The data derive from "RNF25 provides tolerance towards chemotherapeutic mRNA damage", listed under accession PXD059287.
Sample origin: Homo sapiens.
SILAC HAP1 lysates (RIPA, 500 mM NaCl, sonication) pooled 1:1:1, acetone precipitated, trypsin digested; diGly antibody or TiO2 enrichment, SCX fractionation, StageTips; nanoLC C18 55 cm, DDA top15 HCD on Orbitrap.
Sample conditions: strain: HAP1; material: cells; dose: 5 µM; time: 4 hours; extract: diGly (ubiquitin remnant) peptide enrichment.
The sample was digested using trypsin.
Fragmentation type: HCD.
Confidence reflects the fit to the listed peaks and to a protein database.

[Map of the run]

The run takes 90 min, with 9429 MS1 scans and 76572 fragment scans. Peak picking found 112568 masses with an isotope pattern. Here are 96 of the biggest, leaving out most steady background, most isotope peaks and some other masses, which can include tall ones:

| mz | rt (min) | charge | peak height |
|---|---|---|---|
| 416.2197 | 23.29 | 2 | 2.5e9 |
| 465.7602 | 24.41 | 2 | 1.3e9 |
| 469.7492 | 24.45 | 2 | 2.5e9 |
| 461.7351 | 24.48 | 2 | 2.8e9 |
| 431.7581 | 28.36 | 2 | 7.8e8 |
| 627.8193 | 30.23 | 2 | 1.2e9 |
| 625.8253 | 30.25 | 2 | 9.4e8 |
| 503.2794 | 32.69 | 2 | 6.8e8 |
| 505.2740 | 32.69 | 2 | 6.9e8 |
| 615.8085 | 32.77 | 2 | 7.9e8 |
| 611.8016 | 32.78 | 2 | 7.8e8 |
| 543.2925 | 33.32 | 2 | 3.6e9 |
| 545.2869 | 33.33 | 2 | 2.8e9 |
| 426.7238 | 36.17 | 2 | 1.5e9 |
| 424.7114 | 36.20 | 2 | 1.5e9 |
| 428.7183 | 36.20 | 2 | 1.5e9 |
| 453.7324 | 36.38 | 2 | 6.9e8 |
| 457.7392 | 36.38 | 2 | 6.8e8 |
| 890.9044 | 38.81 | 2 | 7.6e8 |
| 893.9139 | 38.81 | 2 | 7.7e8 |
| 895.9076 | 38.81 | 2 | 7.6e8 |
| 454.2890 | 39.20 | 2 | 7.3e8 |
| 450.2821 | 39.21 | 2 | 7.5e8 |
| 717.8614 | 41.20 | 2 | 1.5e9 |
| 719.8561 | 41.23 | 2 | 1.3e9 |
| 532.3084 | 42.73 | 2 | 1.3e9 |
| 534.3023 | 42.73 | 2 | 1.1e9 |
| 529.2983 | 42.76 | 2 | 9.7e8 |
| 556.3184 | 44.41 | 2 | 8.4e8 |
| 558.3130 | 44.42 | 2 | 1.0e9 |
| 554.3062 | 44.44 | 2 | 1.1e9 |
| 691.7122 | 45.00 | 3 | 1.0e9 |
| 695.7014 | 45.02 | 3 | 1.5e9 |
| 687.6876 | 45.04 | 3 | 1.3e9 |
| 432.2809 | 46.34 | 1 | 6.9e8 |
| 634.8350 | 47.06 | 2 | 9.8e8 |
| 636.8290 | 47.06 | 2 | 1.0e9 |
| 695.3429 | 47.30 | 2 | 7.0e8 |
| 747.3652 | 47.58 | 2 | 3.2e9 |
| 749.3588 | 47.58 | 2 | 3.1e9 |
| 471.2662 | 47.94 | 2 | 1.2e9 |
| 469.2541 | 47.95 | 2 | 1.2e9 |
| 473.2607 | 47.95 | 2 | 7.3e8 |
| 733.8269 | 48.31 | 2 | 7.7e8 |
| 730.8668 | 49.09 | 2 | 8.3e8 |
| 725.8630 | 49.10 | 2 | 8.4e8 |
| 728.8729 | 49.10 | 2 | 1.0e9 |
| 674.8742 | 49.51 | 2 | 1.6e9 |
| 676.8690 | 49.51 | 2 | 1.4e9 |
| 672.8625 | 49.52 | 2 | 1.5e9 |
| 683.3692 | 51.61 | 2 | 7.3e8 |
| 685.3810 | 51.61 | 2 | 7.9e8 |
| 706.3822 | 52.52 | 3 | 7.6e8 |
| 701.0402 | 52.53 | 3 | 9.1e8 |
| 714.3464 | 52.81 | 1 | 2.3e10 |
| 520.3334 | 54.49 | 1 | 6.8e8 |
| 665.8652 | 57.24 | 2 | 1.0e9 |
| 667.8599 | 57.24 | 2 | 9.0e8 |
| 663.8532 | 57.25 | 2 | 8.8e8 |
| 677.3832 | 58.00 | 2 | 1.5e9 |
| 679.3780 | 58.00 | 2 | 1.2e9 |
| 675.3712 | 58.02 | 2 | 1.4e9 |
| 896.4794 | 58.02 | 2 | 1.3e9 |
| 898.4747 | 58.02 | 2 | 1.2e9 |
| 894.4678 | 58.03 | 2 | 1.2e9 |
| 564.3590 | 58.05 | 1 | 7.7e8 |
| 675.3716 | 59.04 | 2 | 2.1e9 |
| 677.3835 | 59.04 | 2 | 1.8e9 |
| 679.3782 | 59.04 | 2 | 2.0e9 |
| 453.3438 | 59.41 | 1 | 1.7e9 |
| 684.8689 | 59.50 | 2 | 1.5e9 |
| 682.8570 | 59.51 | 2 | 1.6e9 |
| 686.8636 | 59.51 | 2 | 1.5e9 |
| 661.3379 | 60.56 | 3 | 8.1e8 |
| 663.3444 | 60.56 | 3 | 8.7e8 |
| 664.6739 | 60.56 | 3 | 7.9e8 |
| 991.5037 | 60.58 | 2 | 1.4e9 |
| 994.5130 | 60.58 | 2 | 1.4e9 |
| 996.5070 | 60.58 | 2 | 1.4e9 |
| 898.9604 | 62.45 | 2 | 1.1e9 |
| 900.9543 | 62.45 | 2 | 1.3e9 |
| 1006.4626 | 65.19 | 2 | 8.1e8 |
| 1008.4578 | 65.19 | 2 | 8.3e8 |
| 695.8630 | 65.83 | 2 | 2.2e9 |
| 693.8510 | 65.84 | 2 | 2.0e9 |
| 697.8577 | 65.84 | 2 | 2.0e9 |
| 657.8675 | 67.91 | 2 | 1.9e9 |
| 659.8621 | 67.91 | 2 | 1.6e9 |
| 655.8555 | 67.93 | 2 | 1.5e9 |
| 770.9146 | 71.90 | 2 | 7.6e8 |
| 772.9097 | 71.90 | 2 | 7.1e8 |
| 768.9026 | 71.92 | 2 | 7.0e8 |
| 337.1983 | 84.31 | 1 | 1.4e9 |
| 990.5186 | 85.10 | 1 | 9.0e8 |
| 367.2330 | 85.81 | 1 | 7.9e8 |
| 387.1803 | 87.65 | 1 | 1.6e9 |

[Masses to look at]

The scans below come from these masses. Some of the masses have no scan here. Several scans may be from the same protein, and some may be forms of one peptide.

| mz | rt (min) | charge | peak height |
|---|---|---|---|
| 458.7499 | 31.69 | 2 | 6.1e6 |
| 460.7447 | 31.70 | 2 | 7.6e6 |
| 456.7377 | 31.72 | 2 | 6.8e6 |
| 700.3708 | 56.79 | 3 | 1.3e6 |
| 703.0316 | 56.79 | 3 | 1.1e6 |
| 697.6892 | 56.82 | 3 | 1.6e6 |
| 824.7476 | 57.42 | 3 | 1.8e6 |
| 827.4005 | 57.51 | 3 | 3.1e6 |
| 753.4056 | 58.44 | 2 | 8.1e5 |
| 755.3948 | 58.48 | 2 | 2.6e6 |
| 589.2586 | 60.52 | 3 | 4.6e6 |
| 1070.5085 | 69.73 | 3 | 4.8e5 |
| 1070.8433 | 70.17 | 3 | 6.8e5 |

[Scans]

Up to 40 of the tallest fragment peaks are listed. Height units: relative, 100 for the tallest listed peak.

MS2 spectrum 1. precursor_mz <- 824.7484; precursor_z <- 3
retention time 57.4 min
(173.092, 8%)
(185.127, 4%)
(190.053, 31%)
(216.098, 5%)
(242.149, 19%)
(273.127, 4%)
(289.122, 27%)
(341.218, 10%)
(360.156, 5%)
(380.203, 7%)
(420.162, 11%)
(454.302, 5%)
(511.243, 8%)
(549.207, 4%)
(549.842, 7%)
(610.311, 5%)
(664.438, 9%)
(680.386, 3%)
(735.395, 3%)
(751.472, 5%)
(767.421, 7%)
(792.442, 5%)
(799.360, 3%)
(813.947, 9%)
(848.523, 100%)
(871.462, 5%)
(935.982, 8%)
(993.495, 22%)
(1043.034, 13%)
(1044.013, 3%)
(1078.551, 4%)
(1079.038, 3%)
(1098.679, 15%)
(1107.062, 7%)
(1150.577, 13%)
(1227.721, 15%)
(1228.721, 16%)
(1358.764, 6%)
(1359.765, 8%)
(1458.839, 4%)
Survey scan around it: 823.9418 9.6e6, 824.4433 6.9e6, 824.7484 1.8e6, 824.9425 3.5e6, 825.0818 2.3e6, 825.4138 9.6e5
Peaks accounted for: 813.947 y13^2+ | 871.462 y14^2+ | 935.982 y15^2+ | 993.495 y16^2+ | 1043.034 y17^2+ | 1078.551 y18^2+ | 1107.062 y19^2+ | 1150.577 y20^2+ | 173.092 b2
Putative peptide: TASGAVDEDALTLEELEEQQR(+6)R(+6) (strong)

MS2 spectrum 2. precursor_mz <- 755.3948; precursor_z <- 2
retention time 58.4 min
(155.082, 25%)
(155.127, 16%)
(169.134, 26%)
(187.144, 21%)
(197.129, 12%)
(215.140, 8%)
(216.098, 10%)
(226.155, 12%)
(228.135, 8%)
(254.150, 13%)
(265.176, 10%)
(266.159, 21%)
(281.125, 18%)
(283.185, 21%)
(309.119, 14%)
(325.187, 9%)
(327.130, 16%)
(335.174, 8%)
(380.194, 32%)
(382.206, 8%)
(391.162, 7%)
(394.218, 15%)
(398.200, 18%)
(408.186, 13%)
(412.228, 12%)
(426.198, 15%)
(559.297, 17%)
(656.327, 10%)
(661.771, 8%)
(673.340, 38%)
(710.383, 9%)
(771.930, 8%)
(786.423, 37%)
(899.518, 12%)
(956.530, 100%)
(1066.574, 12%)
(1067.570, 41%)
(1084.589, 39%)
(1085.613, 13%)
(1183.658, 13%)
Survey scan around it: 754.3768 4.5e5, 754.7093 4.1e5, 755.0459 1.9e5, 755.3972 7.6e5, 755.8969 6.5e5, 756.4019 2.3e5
Peaks accounted for: 155.127 y1 | 283.185 y2 | 412.228 y3 | 559.297 y4 | 673.340 y5 | 786.423 y6 | 956.530 y8 | 1084.589 y9 | 1183.658 y10 | 327.130 b4 | 426.198 b5 | 265.176 y2-H2O | 266.159 y2-NH3 | 394.218 y3-H2O | 1066.574 y9-H2O | 1067.570 y9-NH3 | 309.119 b4-H2O | 408.186 b5-H2O | 155.082 internal GP | 169.134 internal PV-CO | 197.129 internal PV | 228.135 internal VQ | 254.150 internal GPV | 325.187 internal PVQ | 382.206 internal GPVQ | 391.162 internal NFE
Putative peptide: GDGPVQGIINFEQK(+8) (very strong)

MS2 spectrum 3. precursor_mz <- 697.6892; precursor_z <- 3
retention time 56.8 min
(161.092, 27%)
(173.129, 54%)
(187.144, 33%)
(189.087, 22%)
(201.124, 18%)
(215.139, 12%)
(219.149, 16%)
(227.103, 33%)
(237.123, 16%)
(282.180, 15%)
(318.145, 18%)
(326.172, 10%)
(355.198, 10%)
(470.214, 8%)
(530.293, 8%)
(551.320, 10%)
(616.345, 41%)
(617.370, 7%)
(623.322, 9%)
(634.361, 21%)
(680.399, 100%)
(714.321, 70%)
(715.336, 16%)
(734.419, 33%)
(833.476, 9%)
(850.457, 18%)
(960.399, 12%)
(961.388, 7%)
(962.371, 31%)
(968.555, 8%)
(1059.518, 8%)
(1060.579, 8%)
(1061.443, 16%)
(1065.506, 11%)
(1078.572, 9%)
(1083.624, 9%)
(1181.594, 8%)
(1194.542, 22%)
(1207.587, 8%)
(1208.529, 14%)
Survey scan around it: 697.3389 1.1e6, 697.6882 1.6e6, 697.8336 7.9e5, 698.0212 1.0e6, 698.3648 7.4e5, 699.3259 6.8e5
Peaks accounted for: 734.419 y6 | 833.476 y7 | 530.293 y9^2+ | 189.087 b2 | 161.092 a2
Putative peptide: TSEKQTLDEPEVPEIFTK (weak)

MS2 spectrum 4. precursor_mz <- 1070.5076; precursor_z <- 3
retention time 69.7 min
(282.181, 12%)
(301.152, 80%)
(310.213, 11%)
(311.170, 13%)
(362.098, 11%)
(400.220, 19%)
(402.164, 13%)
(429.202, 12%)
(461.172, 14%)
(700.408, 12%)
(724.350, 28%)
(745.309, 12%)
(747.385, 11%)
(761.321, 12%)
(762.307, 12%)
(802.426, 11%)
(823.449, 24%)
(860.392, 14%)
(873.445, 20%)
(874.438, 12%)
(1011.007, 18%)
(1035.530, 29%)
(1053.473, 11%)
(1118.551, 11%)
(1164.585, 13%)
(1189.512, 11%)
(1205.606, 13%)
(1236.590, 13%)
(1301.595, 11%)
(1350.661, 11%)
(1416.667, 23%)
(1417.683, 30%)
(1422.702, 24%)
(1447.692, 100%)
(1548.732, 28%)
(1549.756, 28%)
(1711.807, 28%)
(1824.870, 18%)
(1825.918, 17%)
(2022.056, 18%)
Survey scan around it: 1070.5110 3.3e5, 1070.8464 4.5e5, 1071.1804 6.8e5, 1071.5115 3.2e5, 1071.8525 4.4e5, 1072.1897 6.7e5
Peaks accounted for: 823.449 y6 | 1035.530 y8 | 1164.585 y9 | 1350.661 y11 | 1447.692 y12 | 724.350 y12^2+ | 1548.732 y13 | 1711.807 y14 | 1824.870 y15 | 1011.007 y17^2+ | 301.152 b3 | 400.220 b4 | 761.321 b7 | 860.392 b8 | 1189.512 b11 | 310.213 internal PVL | 311.170 internal NPV | 429.202 internal VVDD | 461.172 internal VDDM
Putative peptide: SNVVDDMVQSNPVLYTPGEEPDHC[+125.0477]VVIK (strong)

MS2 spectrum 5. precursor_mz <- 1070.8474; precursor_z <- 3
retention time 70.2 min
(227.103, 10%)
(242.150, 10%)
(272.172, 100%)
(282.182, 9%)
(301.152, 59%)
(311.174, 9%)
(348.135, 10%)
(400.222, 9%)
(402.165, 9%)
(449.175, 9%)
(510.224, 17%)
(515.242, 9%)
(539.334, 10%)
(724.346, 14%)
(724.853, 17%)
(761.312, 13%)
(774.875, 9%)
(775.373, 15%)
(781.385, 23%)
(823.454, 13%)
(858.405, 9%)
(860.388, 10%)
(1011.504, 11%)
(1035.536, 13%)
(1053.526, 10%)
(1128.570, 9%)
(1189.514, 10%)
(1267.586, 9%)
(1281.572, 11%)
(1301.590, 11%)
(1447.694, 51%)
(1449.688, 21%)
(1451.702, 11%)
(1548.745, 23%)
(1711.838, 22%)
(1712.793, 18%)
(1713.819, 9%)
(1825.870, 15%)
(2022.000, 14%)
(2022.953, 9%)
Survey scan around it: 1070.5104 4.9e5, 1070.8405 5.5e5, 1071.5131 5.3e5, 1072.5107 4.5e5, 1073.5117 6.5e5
Peaks accounted for: 823.454 y6 | 1035.536 y8 | 1447.694 y12 | 724.346 y12^2+ | 1548.745 y13 | 774.875 y13^2+ | 301.152 b3 | 400.222 b4 | 515.242 b5 | 761.312 b7 | 860.388 b8 | 1189.514 b11 | 311.174 internal NPV | 510.224 internal PGEEP | 724.853 y12^2+ M+1 | 775.373 y13^2+ M+1
Putative peptide: SNVVDDMVQSNPVLYTPGEEPDHC[+125.0477]VVIK isolated at M+1 (strong)

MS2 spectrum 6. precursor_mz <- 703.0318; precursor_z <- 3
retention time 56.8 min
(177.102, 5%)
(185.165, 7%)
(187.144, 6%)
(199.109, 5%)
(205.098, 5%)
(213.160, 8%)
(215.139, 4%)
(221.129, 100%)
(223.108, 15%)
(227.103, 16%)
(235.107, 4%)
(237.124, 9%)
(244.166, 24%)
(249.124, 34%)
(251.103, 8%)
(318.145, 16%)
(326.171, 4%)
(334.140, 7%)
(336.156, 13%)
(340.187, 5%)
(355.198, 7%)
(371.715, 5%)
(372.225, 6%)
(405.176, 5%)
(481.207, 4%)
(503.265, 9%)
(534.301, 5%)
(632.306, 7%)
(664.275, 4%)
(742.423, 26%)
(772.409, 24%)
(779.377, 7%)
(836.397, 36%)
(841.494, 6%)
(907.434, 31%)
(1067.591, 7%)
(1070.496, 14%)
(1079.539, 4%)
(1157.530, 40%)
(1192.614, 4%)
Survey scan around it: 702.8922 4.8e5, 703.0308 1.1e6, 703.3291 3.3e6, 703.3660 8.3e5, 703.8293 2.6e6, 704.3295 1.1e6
Peaks accounted for: 742.423 y6 | 371.715 y6^2+ | 841.494 y7 | 1067.591 y9 | 534.301 y9^2+
Putative peptide: TSEK(+8)QTLDEPEVPEIFTK(+8) (weak)

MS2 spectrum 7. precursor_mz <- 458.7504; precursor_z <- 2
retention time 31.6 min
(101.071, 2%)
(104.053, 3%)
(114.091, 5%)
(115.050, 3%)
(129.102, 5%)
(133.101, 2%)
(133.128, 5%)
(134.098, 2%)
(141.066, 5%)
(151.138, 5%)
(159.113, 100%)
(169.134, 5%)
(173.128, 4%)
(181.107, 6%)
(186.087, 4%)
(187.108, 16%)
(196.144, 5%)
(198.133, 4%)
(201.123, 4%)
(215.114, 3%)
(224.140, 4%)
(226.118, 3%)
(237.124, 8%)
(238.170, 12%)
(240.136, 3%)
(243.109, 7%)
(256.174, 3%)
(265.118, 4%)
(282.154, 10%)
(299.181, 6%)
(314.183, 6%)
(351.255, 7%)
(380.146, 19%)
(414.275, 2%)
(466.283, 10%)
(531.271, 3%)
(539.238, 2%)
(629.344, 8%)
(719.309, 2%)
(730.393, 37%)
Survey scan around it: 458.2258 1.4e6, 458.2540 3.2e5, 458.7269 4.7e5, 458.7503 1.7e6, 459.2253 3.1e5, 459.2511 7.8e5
Peaks accounted for: 151.138 y1 | 238.170 y2 | 351.255 y3 | 466.283 y4 | 629.344 y5 | 730.393 y6 | 187.108 b2 | 133.128 y1-H2O | 159.113 a2 | 173.128 internal VT-CO | 201.123 internal VT | 237.124 internal TY-CO | 265.118 internal TY | 380.146 internal TYD
Putative peptide: SVTYDLSK(+4) (very strong)

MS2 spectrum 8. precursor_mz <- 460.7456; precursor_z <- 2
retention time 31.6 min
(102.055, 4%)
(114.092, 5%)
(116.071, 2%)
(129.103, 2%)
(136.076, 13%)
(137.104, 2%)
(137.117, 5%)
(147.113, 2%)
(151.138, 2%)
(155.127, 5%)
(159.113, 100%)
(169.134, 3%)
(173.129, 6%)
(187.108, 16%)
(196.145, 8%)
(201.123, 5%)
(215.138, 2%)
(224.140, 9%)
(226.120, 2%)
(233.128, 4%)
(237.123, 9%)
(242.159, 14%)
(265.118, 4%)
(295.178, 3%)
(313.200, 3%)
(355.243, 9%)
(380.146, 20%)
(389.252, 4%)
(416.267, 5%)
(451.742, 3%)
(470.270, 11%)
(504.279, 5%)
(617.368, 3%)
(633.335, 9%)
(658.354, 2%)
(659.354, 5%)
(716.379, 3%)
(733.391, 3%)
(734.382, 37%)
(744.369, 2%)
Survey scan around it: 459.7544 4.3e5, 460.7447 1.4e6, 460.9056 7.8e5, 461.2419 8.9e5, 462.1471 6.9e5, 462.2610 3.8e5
Against scan 7, this peptide measures about 3.99 Da heavier. Recurring here: that scan's b2. Shifted by that mass: scan 7's y1 to 155.127, y2 to 242.159, y3 to 355.243, y4 to 470.270, y5 to 633.335.
Peaks accounted for: 155.127 y1 | 242.159 y2 | 355.243 y3 | 470.270 y4 | 633.335 y5 | 734.382 y6 | 187.108 b2 | 137.117 y1-H2O | 159.113 a2 | 451.742 precursor-H2O^2+ | 173.129 internal VT-CO | 201.123 internal VT | 237.123 internal TY-CO | 265.118 internal TY | 380.146 internal TYD | 136.076 Imm-Y
Putative peptide: SVTYDLSK(+8) (very strong)

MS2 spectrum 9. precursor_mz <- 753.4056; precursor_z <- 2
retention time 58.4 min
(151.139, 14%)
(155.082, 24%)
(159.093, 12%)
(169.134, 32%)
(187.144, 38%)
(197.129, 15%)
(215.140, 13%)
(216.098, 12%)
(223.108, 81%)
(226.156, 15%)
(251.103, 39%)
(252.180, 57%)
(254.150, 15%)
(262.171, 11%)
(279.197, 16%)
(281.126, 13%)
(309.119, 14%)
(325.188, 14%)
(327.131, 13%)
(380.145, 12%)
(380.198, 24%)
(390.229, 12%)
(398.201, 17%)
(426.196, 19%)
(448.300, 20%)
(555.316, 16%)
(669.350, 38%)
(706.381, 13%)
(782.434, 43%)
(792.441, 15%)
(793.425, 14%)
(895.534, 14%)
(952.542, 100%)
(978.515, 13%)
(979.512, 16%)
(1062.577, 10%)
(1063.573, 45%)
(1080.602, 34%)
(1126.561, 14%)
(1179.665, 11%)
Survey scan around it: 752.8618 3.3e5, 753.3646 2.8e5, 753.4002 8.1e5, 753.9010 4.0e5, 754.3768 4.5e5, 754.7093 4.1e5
Compared with scan 2, the neutral mass is about 3.98 Da lighter. Shared peaks include scan 2's b4 and b5. Moved by the same mass: that scan's y4 to 555.316, y5 to 669.350, y6 to 782.434, y8 to 952.542, y9 to 1080.602.
Peaks accounted for: 151.139 y1 | 279.197 y2 | 555.316 y4 | 669.350 y5 | 782.434 y6 | 895.534 y7 | 952.542 y8 | 1080.602 y9 | 1179.665 y10 | 327.131 b4 | 426.196 b5 | 262.171 y2-NH3 | 390.229 y3-H2O | 1062.577 y9-H2O | 1063.573 y9-NH3 | 309.119 b4-H2O | 398.201 a5 | 155.082 internal GP | 169.134 internal PV-CO | 197.129 internal PV | 254.150 internal GPV | 325.188 internal PVQ
Putative peptide: GDGPVQGIINFEQK(+4) (strong)

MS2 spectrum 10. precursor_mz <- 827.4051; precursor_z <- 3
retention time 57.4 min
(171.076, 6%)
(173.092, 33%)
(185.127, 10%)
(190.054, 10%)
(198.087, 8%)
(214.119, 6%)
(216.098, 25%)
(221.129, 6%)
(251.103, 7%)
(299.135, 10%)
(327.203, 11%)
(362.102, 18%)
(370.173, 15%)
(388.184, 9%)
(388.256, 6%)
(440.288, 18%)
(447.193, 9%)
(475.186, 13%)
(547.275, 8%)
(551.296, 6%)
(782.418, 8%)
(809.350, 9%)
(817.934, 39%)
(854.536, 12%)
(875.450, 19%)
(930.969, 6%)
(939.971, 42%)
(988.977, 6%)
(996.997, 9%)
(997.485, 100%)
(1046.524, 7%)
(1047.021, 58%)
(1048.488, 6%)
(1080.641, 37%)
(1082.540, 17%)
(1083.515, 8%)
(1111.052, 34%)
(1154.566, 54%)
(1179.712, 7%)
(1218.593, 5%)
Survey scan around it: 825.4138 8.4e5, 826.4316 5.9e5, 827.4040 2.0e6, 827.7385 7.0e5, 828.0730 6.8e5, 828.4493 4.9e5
Against scan 1, this peptide measures about 7.97 Da heavier. The peaks in common include that scan's b2. Moved by the same mass, divided by the ion's charge: scan 1's y13^2+ to 817.934, y14^2+ to 875.450, y15^2+ to 939.971, y16^2+ to 997.485, y17^2+ to 1047.021.
Peaks accounted for: 185.127 y1 | 782.418 y12^2+ | 817.934 y13^2+ | 875.450 y14^2+ | 939.971 y15^2+ | 997.485 y16^2+ | 1047.021 y17^2+ | 1082.540 y18^2+ | 1111.052 y19^2+ | 1154.566 y20^2+ | 173.092 b2 | 388.184 b5 | 1218.593 y9-H2O | 930.969 y15-H2O^2+ | 988.977 y16-NH3^2+ | 299.135 b4-H2O | 370.173 b5-H2O | 198.087 internal ASG-H2O | 216.098 internal ASG
Putative peptide: TASGAVDEDALTLEELEEQQR(+10)R(+10) (strong)

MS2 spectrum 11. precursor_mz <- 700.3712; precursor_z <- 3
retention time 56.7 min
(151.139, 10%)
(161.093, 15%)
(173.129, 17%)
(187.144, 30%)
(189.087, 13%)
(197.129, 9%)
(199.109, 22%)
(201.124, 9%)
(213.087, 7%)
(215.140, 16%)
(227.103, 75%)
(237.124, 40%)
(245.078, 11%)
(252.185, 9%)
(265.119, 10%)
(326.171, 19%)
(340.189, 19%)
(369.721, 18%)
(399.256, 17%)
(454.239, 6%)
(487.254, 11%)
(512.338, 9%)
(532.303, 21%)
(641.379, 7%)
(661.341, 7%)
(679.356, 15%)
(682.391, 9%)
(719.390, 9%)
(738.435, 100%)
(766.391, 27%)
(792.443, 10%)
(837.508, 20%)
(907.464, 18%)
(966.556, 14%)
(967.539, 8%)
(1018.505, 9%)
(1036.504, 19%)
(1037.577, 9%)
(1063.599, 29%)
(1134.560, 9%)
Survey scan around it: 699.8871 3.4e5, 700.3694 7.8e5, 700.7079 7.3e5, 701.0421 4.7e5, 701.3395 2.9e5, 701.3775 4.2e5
Peaks accounted for: 151.139 y1 | 252.185 y2 | 399.256 y3 | 512.338 y4 | 641.379 y5 | 738.435 y6 | 369.721 y6^2+ | 837.508 y7 | 966.556 y8 | 1063.599 y9 | 532.303 y9^2+ | 189.087 b2 | 679.356 b6 | 792.443 b7 | 907.464 b8 | 454.239 b8^2+ | 1036.504 b9 | 661.341 b6-H2O | 1018.505 b9-H2O | 161.093 a2 | 187.144 internal TL-CO | 197.129 internal VP | 199.109 internal EP-CO | 215.140 internal TL | 227.103 internal EP | 245.078 internal DE | 326.171 internal PEV | 340.189 internal PEI | 487.254 internal PEIF
Putative peptide: TSEK(+4)QTLDEPEVPEIFTK(+4) (very strong)

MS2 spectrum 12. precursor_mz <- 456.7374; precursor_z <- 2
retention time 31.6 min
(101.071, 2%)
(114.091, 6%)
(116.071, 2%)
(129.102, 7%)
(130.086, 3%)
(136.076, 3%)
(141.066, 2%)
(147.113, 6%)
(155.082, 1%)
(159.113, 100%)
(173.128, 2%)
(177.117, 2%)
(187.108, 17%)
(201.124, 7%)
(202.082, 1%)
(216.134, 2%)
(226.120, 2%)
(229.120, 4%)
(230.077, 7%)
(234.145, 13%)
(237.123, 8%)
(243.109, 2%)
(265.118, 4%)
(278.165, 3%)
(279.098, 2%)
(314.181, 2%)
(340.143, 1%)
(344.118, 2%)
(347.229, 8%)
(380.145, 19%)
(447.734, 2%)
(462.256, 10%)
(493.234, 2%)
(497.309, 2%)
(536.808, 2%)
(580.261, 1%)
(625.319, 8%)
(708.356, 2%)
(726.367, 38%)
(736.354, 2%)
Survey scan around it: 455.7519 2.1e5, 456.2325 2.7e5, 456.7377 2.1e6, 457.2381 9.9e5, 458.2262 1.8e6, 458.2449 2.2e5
Compared with scan 7, this peptide measures about 4.03 Da lighter. The peaks in common include that scan's b2. Moved by the same mass: scan 7's y1 to 147.113, y2 to 234.145, y3 to 347.229, y4 to 462.256, y5 to 625.319.
Peaks accounted for: 147.113 y1 | 234.145 y2 | 347.229 y3 | 462.256 y4 | 625.319 y5 | 726.367 y6 | 187.108 b2 | 129.102 y1-H2O | 130.086 y1-NH3 | 216.134 y2-H2O | 708.356 y6-H2O | 159.113 a2 | 447.734 precursor-H2O^2+ | 173.128 internal VT-CO | 201.124 internal VT | 229.120 internal DL | 237.123 internal TY-CO | 265.118 internal TY | 279.098 internal YD | 380.145 internal TYD | 136.076 Imm-Y
Putative peptide: SVTYDLSK (very strong)

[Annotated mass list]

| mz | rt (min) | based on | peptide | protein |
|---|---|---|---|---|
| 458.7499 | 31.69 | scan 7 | SVTYDLSK(+4) | ZCCHC8 |
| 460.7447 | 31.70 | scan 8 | SVTYDLSK(+8) | ZCCHC8 |
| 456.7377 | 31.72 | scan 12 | SVTYDLSK | ZCCHC8 |
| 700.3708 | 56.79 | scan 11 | TSEK(+4)QTLDEPEVPEIFTK(+4) | ZCCHC8 |
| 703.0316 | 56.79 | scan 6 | TSEK(+8)QTLDEPEVPEIFTK(+8) (only a guess) | ZCCHC8, if the peptide is right |
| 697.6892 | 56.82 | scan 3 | TSEKQTLDEPEVPEIFTK (uncertain) | ZCCHC8, if the peptide is right |
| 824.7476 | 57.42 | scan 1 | TASGAVDEDALTLEELEEQQR(+6)R(+6) | ZCCHC8 |
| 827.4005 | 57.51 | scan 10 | TASGAVDEDALTLEELEEQQR(+10)R(+10) | ZCCHC8 |
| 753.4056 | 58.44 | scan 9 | GDGPVQGIINFEQK(+4) | SOD1 |
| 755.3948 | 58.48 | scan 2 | GDGPVQGIINFEQK(+8) | SOD1 |
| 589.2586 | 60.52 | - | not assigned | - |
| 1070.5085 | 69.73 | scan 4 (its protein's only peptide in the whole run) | SNVVDDMVQSNPVLYTPGEEPDHC[+125.0477]VVIK | ISYNA1 (rests on one peptide) |
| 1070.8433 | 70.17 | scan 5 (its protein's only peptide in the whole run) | SNVVDDMVQSNPVLYTPGEEPDHC[+125.0477]VVIK isolated at M+1 | ISYNA1 (rests on one peptide) |

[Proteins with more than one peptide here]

- Scans 1, 7, 8, 10, 11 and 12: 3 peptides of Zinc finger CCHC domain-containing protein 8 (ZCCHC8, Q6NZY4). These scans cover residues 356-363, 505-526 and 572-589 of its 707 residues. Scans 3 and 6 may belong here too.